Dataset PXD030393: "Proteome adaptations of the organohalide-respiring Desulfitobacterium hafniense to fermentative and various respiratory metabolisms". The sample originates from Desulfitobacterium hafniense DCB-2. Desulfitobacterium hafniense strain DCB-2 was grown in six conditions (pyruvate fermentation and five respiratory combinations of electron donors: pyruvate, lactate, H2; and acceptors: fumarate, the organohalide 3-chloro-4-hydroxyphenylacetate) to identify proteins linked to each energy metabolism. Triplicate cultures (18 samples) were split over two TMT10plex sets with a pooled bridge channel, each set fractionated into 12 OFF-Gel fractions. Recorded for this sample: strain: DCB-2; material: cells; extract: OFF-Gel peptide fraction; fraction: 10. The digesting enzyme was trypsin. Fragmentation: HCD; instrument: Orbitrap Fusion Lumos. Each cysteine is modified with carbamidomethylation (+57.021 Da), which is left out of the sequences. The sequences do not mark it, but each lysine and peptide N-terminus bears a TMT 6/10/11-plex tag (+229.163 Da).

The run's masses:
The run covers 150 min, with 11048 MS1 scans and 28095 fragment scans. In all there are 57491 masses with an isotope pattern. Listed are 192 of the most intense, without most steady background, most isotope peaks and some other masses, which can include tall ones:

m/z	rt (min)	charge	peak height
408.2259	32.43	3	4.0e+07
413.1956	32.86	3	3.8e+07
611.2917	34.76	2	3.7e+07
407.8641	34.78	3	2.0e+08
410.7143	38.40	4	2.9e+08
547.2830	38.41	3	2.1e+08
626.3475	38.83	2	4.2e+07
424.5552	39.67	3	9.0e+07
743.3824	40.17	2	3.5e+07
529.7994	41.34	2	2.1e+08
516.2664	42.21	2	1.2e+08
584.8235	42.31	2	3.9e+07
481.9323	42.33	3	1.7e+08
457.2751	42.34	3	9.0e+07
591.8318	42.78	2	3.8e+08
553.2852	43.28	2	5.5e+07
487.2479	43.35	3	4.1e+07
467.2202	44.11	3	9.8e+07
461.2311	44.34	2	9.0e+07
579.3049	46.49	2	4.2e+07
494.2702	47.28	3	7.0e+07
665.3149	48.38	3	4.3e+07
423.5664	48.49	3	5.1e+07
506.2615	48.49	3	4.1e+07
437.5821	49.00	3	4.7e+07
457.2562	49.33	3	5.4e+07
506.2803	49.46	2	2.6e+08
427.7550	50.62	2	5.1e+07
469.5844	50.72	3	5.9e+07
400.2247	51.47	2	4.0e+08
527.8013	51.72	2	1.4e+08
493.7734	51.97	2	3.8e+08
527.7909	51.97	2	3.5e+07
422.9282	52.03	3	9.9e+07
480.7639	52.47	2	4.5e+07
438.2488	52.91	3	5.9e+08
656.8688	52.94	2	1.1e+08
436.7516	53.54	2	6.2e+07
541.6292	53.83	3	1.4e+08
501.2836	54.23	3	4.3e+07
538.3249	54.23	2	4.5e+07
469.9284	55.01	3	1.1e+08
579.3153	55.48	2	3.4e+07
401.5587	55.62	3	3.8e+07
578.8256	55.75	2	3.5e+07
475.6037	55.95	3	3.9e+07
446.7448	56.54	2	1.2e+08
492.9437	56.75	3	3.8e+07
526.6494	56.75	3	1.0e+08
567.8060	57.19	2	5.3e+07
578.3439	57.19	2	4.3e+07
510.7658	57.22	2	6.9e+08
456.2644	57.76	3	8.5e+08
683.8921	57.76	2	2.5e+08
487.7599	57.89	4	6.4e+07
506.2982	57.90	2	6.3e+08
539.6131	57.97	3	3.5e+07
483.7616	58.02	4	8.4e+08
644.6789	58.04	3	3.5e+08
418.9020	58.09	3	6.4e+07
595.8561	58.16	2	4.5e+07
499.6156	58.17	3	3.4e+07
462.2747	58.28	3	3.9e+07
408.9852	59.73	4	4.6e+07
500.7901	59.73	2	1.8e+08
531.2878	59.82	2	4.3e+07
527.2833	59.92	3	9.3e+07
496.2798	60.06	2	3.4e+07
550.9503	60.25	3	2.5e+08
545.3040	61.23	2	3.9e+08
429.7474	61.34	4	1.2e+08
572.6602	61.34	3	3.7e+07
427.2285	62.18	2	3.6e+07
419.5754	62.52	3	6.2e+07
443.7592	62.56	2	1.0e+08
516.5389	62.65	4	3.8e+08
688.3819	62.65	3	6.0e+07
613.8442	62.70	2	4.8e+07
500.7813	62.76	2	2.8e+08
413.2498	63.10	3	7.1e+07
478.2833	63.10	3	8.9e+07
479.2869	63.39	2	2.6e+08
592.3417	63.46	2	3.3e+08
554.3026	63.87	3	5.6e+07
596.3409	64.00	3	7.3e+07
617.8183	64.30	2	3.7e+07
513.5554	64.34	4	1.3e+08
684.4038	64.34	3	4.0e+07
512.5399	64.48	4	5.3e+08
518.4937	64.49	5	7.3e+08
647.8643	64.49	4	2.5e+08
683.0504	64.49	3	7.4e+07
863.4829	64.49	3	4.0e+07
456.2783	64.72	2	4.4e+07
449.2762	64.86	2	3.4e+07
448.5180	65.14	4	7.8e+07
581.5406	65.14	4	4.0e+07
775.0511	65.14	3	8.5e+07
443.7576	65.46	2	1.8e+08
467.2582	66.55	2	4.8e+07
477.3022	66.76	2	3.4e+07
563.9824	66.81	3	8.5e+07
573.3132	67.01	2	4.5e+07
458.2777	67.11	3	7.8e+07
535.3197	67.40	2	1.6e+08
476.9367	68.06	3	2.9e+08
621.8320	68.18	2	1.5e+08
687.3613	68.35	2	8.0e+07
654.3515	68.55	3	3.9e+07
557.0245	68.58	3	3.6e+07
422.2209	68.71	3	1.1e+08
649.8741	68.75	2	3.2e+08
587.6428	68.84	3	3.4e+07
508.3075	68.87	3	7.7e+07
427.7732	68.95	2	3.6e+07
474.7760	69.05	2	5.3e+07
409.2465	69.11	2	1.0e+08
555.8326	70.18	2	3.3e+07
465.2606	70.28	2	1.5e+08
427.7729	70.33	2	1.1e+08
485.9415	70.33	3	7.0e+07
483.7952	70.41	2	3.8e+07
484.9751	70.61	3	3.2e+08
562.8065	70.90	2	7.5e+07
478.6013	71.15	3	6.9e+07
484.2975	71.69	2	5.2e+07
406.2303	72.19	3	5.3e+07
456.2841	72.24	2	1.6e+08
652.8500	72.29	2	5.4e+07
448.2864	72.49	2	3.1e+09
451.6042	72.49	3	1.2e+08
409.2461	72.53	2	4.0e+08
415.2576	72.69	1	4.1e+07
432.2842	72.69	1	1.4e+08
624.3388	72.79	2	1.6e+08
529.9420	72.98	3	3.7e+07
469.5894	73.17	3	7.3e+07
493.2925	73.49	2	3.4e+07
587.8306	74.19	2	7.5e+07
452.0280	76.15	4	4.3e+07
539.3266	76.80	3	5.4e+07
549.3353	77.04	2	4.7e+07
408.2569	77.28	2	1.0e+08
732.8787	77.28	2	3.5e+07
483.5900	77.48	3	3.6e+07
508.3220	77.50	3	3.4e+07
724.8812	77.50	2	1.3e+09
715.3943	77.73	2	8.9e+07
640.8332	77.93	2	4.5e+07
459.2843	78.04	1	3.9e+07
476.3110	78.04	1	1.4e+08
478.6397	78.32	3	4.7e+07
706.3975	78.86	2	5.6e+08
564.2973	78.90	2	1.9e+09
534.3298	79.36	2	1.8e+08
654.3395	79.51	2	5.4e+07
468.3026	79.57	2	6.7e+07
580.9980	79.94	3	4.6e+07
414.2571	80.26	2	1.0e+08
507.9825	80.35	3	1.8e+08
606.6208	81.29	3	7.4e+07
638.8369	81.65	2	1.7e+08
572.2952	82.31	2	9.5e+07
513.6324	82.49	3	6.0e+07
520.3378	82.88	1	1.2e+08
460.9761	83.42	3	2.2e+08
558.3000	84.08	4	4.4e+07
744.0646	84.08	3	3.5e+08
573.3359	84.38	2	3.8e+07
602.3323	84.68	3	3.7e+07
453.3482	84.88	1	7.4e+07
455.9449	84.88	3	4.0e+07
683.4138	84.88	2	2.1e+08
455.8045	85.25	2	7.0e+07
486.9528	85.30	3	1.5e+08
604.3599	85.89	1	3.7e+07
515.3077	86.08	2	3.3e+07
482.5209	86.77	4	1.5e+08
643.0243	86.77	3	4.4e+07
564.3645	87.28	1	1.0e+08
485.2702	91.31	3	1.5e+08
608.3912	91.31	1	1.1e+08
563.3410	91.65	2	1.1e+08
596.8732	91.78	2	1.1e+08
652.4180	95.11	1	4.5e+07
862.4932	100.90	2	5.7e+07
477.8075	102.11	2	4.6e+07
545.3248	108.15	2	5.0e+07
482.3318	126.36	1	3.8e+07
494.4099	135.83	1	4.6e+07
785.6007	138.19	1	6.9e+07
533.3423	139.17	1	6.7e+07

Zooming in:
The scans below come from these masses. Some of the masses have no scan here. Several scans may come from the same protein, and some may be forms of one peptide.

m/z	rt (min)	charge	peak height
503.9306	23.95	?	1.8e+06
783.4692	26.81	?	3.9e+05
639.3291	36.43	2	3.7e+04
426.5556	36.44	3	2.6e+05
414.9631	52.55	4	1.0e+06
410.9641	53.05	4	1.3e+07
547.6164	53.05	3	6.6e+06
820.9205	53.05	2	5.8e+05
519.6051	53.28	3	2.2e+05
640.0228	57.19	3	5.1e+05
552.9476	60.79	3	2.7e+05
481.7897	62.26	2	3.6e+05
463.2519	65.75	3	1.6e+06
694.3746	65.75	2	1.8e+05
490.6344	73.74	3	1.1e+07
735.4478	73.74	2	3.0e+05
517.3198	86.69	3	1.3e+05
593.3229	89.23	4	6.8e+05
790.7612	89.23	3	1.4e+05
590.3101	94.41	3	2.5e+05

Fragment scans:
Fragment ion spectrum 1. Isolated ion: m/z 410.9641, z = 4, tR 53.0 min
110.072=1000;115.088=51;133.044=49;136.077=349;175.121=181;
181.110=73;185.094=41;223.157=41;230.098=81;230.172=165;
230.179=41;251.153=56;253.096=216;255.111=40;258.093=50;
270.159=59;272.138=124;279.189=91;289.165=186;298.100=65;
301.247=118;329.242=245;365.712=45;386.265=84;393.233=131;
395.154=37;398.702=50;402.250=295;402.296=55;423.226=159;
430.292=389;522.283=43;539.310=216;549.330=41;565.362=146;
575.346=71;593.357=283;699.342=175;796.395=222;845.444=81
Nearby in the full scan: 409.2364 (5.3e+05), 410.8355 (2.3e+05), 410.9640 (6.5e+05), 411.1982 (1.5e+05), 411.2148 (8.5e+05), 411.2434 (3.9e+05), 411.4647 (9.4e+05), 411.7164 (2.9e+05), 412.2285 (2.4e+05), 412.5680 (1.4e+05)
Putative peptide: VTYHDPCHLNR
Certainty: 0.99
From: Glycolate oxidase iron-sulfur subunit (Dhaf_4517, B8FWM0)
What each peak is: 110.072 [imm H], 133.044 [imm C(cam)], 136.077 [imm Y], 175.121 [y1], 223.157 [int HL-CO], 230.098 [int PC-CO], 230.172 [intact tag], 251.153 [int HL], 253.096 [int HD], 258.093 [int PC], 270.159 [y4^2], 272.138 [y2-NH3], 289.165 [y2], 298.100 [int CH], 301.247 [a1], 329.242 [b1], 365.712 [b4^2], 395.154 [int PCH], 398.702 [y6^2], 402.250 [y3], 402.296 [a2], 423.226 [b5^2], 430.292 [b2], 522.283 [y4-NH3], 539.310 [y4], 565.362 [a3], 575.346 [b3-H2O], 593.357 [b3], 699.342 [y5], 796.395 [y6], 845.444 [b5]

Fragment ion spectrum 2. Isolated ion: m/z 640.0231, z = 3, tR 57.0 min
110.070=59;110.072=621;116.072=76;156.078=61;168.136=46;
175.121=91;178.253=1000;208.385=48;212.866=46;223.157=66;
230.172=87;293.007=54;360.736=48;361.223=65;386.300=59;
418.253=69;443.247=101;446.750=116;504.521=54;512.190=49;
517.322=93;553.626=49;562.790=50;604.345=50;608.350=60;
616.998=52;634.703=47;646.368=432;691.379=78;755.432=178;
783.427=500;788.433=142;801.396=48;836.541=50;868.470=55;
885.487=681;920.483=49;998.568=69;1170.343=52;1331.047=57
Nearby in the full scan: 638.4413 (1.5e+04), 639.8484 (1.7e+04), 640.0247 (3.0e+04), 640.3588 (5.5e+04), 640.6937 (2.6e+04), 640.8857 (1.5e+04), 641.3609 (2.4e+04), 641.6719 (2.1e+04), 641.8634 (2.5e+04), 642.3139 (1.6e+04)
Putative peptide: TSVEHHLPPSSGVSVR
Certainty: 0.99
From: Polysulphide reductase NrfD (Dhaf_4782, B8FZ25)
What each peak is: 110.072 [imm H], 175.121 [y1], 230.172 [intact tag], 361.223 [y3], 418.253 [b2], 443.247 [y9^2], 517.322 [b3], 604.345 [y6], 646.368 [b4], 691.379 [y7], 755.432 [a5], 783.427 [b5], 788.433 [y8], 885.487 [y9], 920.483 [b6], 998.568 [y10]

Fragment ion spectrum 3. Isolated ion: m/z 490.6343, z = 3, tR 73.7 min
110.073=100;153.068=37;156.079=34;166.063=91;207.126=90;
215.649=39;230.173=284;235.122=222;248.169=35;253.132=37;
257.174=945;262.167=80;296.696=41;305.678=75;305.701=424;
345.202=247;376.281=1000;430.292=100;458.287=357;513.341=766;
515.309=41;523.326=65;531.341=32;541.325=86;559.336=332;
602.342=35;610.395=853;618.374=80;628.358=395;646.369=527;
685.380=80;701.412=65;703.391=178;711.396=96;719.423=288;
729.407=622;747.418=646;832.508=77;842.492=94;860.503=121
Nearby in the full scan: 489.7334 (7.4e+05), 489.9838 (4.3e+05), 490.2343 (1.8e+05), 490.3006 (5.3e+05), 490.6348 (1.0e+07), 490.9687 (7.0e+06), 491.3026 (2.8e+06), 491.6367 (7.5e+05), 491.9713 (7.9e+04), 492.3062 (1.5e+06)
Putative peptide: DITSTLPHK
Certainty: 0.99
From: ABC transporter related (Dhaf_4922, B8G0I0)
What each peak is: 110.073 [imm H], 207.126 [int PH-CO], 230.173 [intact tag], 235.122 [int PH], 257.174 [y2^2], 305.701 [y3^2], 345.202 [b1], 376.281 [y1], 430.292 [a2], 458.287 [b2], 513.341 [y2], 531.341 [a3], 541.325 [b3-H2O], 559.336 [b3], 610.395 [y3], 618.374 [a4], 628.358 [b4-H2O], 646.369 [b4], 719.423 [a5], 729.407 [b5-H2O], 747.418 [b5], 832.508 [a6], 842.492 [b6-H2O], 860.503 [b6]

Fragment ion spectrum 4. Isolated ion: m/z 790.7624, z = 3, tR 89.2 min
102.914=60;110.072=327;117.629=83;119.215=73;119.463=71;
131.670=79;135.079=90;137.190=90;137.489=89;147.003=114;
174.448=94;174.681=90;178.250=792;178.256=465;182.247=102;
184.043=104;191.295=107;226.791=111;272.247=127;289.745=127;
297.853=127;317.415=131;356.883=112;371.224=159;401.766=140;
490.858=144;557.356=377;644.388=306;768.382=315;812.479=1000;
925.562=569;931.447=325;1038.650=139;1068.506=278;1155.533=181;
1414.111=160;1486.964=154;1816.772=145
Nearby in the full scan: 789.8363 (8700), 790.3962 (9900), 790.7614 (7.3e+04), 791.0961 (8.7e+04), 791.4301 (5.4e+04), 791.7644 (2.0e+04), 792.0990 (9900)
Putative peptide: LVDSPAIILSHYGTHSM(+15.99)QR
Certainty: 0.90
From: Chaperone protein HtpG (htpG, Q24VT7)
What each peak is: 110.072 [imm H], 557.356 [b3], 644.388 [b4], 768.382 [y7-CH4SO], 812.479 [b6], 925.562 [b7], 931.447 [y8-CH4SO], 1038.650 [b8], 1068.506 [y9-CH4SO], 1155.533 [y10-CH4SO]

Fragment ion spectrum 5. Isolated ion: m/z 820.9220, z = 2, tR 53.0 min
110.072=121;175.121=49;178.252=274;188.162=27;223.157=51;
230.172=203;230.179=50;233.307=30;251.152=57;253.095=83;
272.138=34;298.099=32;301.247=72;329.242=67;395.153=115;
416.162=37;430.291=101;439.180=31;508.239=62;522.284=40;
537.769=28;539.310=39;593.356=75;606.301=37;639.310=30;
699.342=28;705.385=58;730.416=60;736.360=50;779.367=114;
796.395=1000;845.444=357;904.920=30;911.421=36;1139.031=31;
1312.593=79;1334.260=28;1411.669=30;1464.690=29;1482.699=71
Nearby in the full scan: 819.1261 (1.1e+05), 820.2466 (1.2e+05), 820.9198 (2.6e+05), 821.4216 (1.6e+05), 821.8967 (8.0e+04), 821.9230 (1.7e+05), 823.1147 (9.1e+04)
Same neutral mass as scan 1, at another charge and at about the same time. Recurring here: scan 1's b1, b2, b3, b5, y1, y4, y5 and y6.
Putative peptide: VTYHDPCHLNR
Certainty: 0.99
From: Glycolate oxidase iron-sulfur subunit (Dhaf_4517, B8FWM0)
What each peak is: 110.072 [imm H], 175.121 [y1], 223.157 [int HL-CO], 230.172 [intact tag], 251.152 [int HL], 253.095 [int HD], 272.138 [y2-NH3], 298.099 [int CH], 301.247 [a1], 329.242 [b1], 395.153 [int PCH], 416.162 [int YHD], 430.291 [b2], 508.239 [int PCHL], 522.284 [y4-NH3], 539.310 [y4], 593.356 [b3], 699.342 [y5], 730.416 [b4], 779.367 [y6-NH3], 796.395 [y6], 845.444 [b5], 911.421 [y7], 1312.593 [y10]

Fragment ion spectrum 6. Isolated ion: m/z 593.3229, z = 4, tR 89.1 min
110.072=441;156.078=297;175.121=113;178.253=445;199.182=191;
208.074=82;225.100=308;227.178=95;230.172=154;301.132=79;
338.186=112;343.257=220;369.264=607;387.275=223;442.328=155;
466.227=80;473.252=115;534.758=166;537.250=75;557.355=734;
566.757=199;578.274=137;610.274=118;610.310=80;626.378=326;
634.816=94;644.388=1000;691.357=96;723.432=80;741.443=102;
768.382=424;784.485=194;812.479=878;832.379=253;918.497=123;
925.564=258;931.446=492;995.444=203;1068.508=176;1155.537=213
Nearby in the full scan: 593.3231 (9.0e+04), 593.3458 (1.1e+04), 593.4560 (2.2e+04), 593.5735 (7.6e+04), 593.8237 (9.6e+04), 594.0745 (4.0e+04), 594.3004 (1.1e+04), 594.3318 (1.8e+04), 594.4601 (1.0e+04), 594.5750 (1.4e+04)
Same neutral mass as scan 4, in a different charge state and at about the same time. The peaks in common include that scan's b3, b4, b6 and b7.
Putative peptide: LVDSPAIILSHYGTHSM(+15.99)QR
Certainty: 0.99
From: Chaperone protein HtpG (htpG, Q24VT7)
What each peak is: 110.072 [imm H], 175.121 [y1], 199.182 [int II-CO], 225.100 [int SH], 227.178 [int II], 230.172 [intact tag], 301.132 [int HY], 338.186 [int LSH], 343.257 [b1], 442.328 [b2], 473.252 [y4-CH4SO], 534.758 [y9-CH4SO^2], 537.250 [y4], 557.355 [b3], 566.757 [y9^2], 578.274 [y10-CH4SO^2], 610.274 [y10^2], 610.310 [y5-CH4SO], 626.378 [b4-H2O], 644.388 [b4], 723.432 [b5-H2O], 741.443 [b5], 768.382 [y7-CH4SO], 784.485 [a6], 812.479 [b6], 832.379 [y7], 925.564 [b7], 931.446 [y8-CH4SO], 995.444 [y8], 1068.508 [y9-CH4SO], 1155.537 [y10-CH4SO]

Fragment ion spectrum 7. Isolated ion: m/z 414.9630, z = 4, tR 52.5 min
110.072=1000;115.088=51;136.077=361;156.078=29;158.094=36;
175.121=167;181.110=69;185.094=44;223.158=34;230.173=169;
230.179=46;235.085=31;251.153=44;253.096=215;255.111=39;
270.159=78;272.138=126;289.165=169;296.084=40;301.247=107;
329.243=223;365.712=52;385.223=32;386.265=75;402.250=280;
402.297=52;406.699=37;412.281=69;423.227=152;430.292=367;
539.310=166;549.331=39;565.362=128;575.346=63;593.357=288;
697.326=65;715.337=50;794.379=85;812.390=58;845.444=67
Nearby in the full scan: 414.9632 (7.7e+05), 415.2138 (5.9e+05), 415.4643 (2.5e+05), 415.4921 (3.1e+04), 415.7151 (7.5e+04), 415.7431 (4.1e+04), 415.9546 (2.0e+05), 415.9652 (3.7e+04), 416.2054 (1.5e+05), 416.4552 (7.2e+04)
Relative to scan 5, this peptide measures about 15.99 Da heavier. The peaks in common include scan 5's b1, b2, b3, b5, y1 and y4. Shifted by that mass: that scan's y6 to 812.390.
Putative peptide: VTYHDP(+15.99)CHLNR
Certainty: 0.70
Lower-ranked matches: VTYHDPCH(+15.99)LNR, probability 0.05; something unlisted, probability 0.25
The fragments leave the site open.
From: Glycolate oxidase iron-sulfur subunit (Dhaf_4517, B8FWM0), if the peptide is right
What each peak is (top candidate): 110.072 [imm H], 136.077 [imm Y], 158.094 [y1-NH3], 175.121 [y1], 223.158 [int HL-CO], 230.173 [intact tag], 251.153 [int HL], 253.096 [int HD], 270.159 [y4^2], 272.138 [y2-NH3], 289.165 [y2], 301.247 [a1], 329.243 [b1], 365.712 [b4^2], 385.223 [y3-NH3], 402.250 [y3], 402.297 [a2], 406.699 [y6^2], 412.281 [b2-H2O], 423.227 [b5^2], 430.292 [b2], 539.310 [y4], 565.362 [a3], 575.346 [b3-H2O], 593.357 [b3], 812.390 [y6], 845.444 [b5]

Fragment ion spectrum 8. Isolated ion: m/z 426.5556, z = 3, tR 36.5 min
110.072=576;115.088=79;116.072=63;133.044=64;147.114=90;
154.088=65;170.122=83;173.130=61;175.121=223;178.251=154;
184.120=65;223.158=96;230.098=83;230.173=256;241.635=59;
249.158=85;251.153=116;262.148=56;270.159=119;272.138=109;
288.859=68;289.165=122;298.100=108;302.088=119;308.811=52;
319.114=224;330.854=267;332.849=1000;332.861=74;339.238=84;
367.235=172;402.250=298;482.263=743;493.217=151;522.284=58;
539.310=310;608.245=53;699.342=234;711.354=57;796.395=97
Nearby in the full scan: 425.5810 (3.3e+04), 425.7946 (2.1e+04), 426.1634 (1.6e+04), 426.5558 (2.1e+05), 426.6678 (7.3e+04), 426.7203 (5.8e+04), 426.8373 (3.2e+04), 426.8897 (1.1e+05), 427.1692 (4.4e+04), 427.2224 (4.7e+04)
Against scan 1, this peptide measures about 363.18 Da lighter. The peaks in common include scan 1's y1, y2, y3, y4, y4^2, y5 and y6. Shifted by that mass, divided by the ion's charge: that scan's b4^2 to 184.120 (b1^2 here), b5 to 482.263 (b2 here), b5^2 to 241.635 (b2^2 here).
Putative peptide: HDPCHLNR
Certainty: 0.99
From: Glycolate oxidase iron-sulfur subunit (Dhaf_4517, B8FWM0)
What each peak is: 110.072 [imm H], 133.044 [imm C(cam)], 175.121 [y1], 184.120 [b1^2], 223.158 [int HL-CO], 230.173 [intact tag], 241.635 [b2^2], 251.153 [int HL], 270.159 [y4^2], 272.138 [y2-NH3], 289.165 [y2], 298.100 [int CH], 339.238 [a1], 367.235 [b1], 402.250 [y3], 482.263 [b2], 522.284 [y4-NH3], 539.310 [y4], 699.342 [y5], 796.395 [y6]

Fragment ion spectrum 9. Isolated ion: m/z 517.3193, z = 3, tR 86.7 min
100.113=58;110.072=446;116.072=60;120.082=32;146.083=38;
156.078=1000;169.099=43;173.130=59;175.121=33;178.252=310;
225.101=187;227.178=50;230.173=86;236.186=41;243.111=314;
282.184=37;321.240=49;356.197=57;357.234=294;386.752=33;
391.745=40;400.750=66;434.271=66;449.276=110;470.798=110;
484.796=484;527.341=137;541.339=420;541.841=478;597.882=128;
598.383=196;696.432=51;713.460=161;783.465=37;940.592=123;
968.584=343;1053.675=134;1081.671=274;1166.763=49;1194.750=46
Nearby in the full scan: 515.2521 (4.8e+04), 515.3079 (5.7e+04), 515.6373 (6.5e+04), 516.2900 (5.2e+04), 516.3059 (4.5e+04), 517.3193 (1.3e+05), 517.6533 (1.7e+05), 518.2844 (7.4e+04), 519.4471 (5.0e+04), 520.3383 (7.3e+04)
Putative peptide: RLVDSPAIILSH
Certainty: 0.99
From: Chaperone protein HtpG (htpG, Q24VT7)
What each peak is: 110.072 [imm H], 156.078 [y1], 169.099 [int PA], 225.101 [y2-H2O], 227.178 [int II], 230.173 [intact tag], 243.111 [y2], 282.184 [int PAI], 356.197 [y3], 357.234 [b4^2], 391.745 [b5-H2O^2], 400.750 [b5^2], 449.276 [b6^2], 484.796 [b7^2], 541.339 [b8^2], 541.841 [b8^2 13C], 597.882 [b9^2], 696.432 [b4-NH3], 713.460 [b4], 783.465 [b5-NH3], 940.592 [a7], 968.584 [b7], 1053.675 [a8], 1081.671 [b8], 1166.763 [a9], 1194.750 [b9]

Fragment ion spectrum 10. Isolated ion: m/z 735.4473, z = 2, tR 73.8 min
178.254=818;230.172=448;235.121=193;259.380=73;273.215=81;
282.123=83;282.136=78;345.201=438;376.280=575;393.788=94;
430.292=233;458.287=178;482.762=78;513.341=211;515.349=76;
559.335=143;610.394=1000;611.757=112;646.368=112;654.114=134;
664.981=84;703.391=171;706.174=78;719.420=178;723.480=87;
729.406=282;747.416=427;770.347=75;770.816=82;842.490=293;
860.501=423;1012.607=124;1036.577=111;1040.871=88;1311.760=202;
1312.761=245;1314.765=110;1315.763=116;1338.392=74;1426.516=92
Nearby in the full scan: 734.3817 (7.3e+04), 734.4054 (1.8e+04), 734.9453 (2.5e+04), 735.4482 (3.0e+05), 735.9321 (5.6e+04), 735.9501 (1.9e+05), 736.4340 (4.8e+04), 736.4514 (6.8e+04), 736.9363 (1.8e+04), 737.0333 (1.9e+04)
Same neutral mass as scan 3, at another charge and at about the same time. Shared peaks include that scan's b2, b3, b4, b5, b6, y1, y2 and y3.
Putative peptide: DITSTLPHK
Certainty: 0.99
From: ABC transporter related (Dhaf_4922, B8G0I0)
What each peak is: 230.172 [intact tag], 235.121 [int PH], 345.201 [b1], 376.280 [y1], 430.292 [a2], 458.287 [b2], 513.341 [y2], 559.335 [b3], 610.394 [y3], 646.368 [b4], 719.420 [a5], 723.480 [y4], 729.406 [b5-H2O], 747.416 [b5], 842.490 [b6-H2O], 860.501 [b6], 1012.607 [y7]

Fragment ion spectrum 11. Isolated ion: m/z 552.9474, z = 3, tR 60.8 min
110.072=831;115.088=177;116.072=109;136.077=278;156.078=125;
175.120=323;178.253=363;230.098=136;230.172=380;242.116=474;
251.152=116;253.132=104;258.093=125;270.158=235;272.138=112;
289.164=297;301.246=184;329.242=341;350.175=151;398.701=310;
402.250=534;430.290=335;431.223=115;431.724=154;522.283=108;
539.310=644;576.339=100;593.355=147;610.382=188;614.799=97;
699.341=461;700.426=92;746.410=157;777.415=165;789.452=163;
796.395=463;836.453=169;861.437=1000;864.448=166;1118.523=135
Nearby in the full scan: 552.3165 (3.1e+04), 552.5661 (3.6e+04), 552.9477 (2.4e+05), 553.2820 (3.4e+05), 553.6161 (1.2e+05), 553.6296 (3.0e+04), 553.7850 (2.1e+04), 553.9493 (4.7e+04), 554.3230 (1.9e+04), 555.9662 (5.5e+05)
Against scan 5, this peptide measures about 15.99 Da heavier. The peaks in common include that scan's b1, b2, b3, y1, y4, y5 and y6. Shifted by that mass: that scan's b4 to 746.410, b5 to 861.437.
Putative peptide: VTYH(+15.99)DPCHLNR
Certainty: 0.90
From: Glycolate oxidase iron-sulfur subunit (Dhaf_4517, B8FWM0)
What each peak is: 110.072 [imm H], 136.077 [imm Y], 175.120 [y1], 230.098 [int PC-CO], 230.172 [intact tag], 251.152 [int HL], 258.093 [int PC], 270.158 [y4^2], 272.138 [y2-NH3], 289.164 [y2], 301.246 [a1], 329.242 [b1], 350.175 [y5^2], 398.701 [y6^2], 402.250 [y3], 430.290 [b2], 431.223 [b5^2], 522.283 [y4-NH3], 539.310 [y4], 593.355 [b3], 699.341 [y5], 746.410 [b4], 796.395 [y6], 861.437 [b5], 1118.523 [b7]

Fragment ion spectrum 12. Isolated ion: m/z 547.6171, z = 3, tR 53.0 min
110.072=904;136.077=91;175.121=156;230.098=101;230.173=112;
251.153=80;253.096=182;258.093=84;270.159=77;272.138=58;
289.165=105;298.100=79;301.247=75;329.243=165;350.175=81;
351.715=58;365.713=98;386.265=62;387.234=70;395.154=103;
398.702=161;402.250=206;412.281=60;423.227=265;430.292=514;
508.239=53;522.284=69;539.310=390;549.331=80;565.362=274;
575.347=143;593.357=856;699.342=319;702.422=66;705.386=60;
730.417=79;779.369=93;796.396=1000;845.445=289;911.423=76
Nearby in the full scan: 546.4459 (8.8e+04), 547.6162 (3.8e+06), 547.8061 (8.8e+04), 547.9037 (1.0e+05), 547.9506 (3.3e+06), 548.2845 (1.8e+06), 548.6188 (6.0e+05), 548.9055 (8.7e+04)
The same neutral mass as scan 5, at another charge and at about the same time. Shared peaks include that scan's b3, b4, b5, y1, y4, y5, y6 and y7.
Putative peptide: VTYHDPCHLNR
Certainty: 0.99
From: Glycolate oxidase iron-sulfur subunit (Dhaf_4517, B8FWM0)
What each peak is: 110.072 [imm H], 136.077 [imm Y], 175.121 [y1], 230.098 [int PC-CO], 230.173 [intact tag], 251.153 [int HL], 253.096 [int HD], 258.093 [int PC], 270.159 [y4^2], 272.138 [y2-NH3], 289.165 [y2], 298.100 [int CH], 301.247 [a1], 329.243 [b1], 350.175 [y5^2], 365.713 [b4^2], 395.154 [int PCH], 398.702 [y6^2], 402.250 [y3], 412.281 [b2-H2O], 423.227 [b5^2], 430.292 [b2], 508.239 [int PCHL], 522.284 [y4-NH3], 539.310 [y4], 565.362 [a3], 575.347 [b3-H2O], 593.357 [b3], 699.342 [y5], 702.422 [a4], 730.417 [b4], 779.369 [y6-NH3], 796.396 [y6], 845.445 [b5], 911.423 [y7]

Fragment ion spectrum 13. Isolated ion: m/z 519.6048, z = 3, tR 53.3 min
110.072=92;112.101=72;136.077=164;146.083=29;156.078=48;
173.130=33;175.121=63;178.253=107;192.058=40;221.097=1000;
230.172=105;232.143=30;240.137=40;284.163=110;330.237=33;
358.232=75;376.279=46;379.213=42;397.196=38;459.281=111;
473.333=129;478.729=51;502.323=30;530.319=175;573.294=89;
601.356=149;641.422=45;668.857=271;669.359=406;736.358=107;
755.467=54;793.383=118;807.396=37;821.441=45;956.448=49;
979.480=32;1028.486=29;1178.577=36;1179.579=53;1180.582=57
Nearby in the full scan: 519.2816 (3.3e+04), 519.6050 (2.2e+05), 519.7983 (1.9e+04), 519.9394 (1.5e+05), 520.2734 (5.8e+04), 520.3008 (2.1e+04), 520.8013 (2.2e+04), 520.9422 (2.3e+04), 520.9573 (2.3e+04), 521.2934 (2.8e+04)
Putative peptide: no peptide assigned

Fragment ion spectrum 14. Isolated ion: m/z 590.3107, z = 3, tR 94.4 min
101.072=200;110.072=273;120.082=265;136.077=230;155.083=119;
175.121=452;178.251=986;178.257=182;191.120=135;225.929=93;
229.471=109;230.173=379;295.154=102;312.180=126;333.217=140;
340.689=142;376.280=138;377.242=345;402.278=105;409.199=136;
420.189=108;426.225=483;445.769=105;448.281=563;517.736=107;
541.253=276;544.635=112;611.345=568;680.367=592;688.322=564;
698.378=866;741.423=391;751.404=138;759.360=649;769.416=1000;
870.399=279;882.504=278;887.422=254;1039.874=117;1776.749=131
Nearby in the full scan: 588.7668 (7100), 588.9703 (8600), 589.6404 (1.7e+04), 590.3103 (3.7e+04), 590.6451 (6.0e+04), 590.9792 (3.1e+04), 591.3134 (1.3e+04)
Putative peptide: FAYSALQAFDNHR
Certainty: 0.99
From: HI0933 family protein (Dhaf_4030, B8FT24)
What each peak is: 101.072 [imm Q], 110.072 [imm H], 120.082 [imm F], 136.077 [imm Y], 175.121 [y1], 230.173 [intact tag], 295.154 [y2-NH3], 312.180 [y2], 377.242 [b1], 409.199 [y3-NH3], 426.225 [y3], 448.281 [b2], 541.253 [y4], 611.345 [b3], 680.367 [b4-H2O], 688.322 [y5], 698.378 [b4], 741.423 [a5], 751.404 [b5-H2O], 759.360 [y6], 769.416 [b5], 870.399 [y7-NH3], 882.504 [b6], 887.422 [y7]

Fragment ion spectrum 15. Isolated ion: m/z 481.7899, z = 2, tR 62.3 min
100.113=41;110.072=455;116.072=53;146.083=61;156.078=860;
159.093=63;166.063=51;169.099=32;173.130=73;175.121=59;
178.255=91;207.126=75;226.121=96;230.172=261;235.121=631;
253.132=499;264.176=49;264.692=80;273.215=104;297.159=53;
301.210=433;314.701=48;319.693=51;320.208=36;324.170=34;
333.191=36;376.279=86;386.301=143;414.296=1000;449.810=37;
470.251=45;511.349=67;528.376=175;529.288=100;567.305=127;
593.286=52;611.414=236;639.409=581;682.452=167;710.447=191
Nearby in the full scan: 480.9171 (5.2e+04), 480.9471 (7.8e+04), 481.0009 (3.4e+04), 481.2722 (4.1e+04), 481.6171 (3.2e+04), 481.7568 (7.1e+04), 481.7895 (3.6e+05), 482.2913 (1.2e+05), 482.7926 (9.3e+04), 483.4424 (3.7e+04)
Putative peptide: ALPQAPH
Certainty: 0.99
From: Methionine synthase (Dhaf_2318, B8FTB5)
What each peak is: 110.072 [imm H], 156.078 [y1], 169.099 [int AP], 226.121 [int PQ], 230.172 [intact tag], 235.121 [y2-H2O], 253.132 [y2], 273.215 [a1], 297.159 [int PQA], 301.210 [b1], 324.170 [y3], 386.301 [a2], 414.296 [b2], 511.349 [b3], 611.414 [a4], 639.409 [b4], 682.452 [a5], 710.447 [b5]

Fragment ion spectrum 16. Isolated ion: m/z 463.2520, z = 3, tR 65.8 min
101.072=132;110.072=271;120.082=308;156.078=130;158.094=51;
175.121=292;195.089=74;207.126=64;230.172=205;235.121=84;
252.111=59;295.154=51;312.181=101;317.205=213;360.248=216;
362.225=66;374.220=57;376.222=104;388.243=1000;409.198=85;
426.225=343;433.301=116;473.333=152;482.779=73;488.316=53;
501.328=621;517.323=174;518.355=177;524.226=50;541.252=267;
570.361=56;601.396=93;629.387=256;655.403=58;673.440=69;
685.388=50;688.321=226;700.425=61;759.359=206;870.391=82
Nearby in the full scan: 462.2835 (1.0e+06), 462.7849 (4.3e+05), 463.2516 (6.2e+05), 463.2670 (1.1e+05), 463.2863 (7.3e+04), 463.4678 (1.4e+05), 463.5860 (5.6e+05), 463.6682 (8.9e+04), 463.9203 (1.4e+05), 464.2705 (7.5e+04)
Compared with scan 14, this peptide measures about 381.18 Da lighter. Shared peaks include that scan's y1, y2, y3, y4, y5 and y6. Moved by the same mass: scan 14's b4 to 317.205 (b1 here), b5 to 388.243 (b2 here), b6 to 501.328 (b3 here).
Putative peptide: SALQAFDNHR
Certainty: 0.99
From: HI0933 family protein (Dhaf_4030, B8FT24)
What each peak is: 101.072 [imm Q], 110.072 [imm H], 120.082 [imm F], 158.094 [y1-NH3], 175.121 [y1], 230.172 [intact tag], 252.111 [int NH], 295.154 [y2-NH3], 312.181 [y2], 317.205 [b1], 360.248 [a2], 388.243 [b2], 409.198 [y3-NH3], 426.225 [y3], 473.333 [a3], 501.328 [b3], 524.226 [y4-NH3], 541.252 [y4], 601.396 [a4], 629.387 [b4], 688.321 [y5], 700.425 [b5], 759.359 [y6], 870.391 [y7-NH3]

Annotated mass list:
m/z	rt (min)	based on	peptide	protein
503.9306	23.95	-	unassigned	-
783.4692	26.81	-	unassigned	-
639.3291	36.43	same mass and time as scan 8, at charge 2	HDPCHLNR	Glycolate oxidase iron-sulfur subunit (B8FWM0)
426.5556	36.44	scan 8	HDPCHLNR	Glycolate oxidase iron-sulfur subunit (B8FWM0)
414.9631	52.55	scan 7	VTYHDP(+15.99)CHLNR (uncertain)	Glycolate oxidase iron-sulfur subunit (B8FWM0), if the peptide is right
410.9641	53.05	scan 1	VTYHDPCHLNR	Glycolate oxidase iron-sulfur subunit (B8FWM0)
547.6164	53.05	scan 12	VTYHDPCHLNR	Glycolate oxidase iron-sulfur subunit (B8FWM0)
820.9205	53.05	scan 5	VTYHDPCHLNR	Glycolate oxidase iron-sulfur subunit (B8FWM0)
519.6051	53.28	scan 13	unassigned	-
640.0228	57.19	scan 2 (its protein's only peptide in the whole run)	TSVEHHLPPSSGVSVR	Polysulphide reductase NrfD (B8FZ25) (rests on one peptide)
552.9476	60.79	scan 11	VTYH(+15.99)DPCHLNR	Glycolate oxidase iron-sulfur subunit (B8FWM0)
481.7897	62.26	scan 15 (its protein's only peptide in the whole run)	ALPQAPH	Methionine synthase (B8FTB5) (rests on one peptide)
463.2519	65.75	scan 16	SALQAFDNHR	HI0933 family protein (B8FT24)
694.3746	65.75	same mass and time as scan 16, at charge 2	SALQAFDNHR	HI0933 family protein (B8FT24)
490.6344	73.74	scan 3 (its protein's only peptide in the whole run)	DITSTLPHK	ABC transporter related (B8G0I0) (rests on one peptide)
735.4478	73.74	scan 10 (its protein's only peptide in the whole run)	DITSTLPHK	ABC transporter related (B8G0I0) (rests on one peptide)
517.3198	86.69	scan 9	RLVDSPAIILSH	htpG
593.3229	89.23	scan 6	LVDSPAIILSHYGTHSM(+15.99)QR	htpG
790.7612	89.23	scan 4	LVDSPAIILSHYGTHSM(+15.99)QR	htpG
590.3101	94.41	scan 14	FAYSALQAFDNHR	HI0933 family protein (B8FT24)

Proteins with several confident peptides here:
- Scans 1, 5, 8, 11 and 12: 2 peptides of Glycolate oxidase iron-sulfur subunit (Dhaf_4517, B8FWM0). These scans cover residues 314-324 of its 434 residues. Scan 7 may belong here too.
- Scans 4, 6 and 9: 2 peptides of Chaperone protein HtpG (htpG, Q24VT7). These scans cover residues 518-537 of its 614 residues.
- Scans 14 and 16: 2 peptides of HI0933 family protein (Dhaf_4030, B8FT24). These scans cover residues 72-84 of its 414 residues.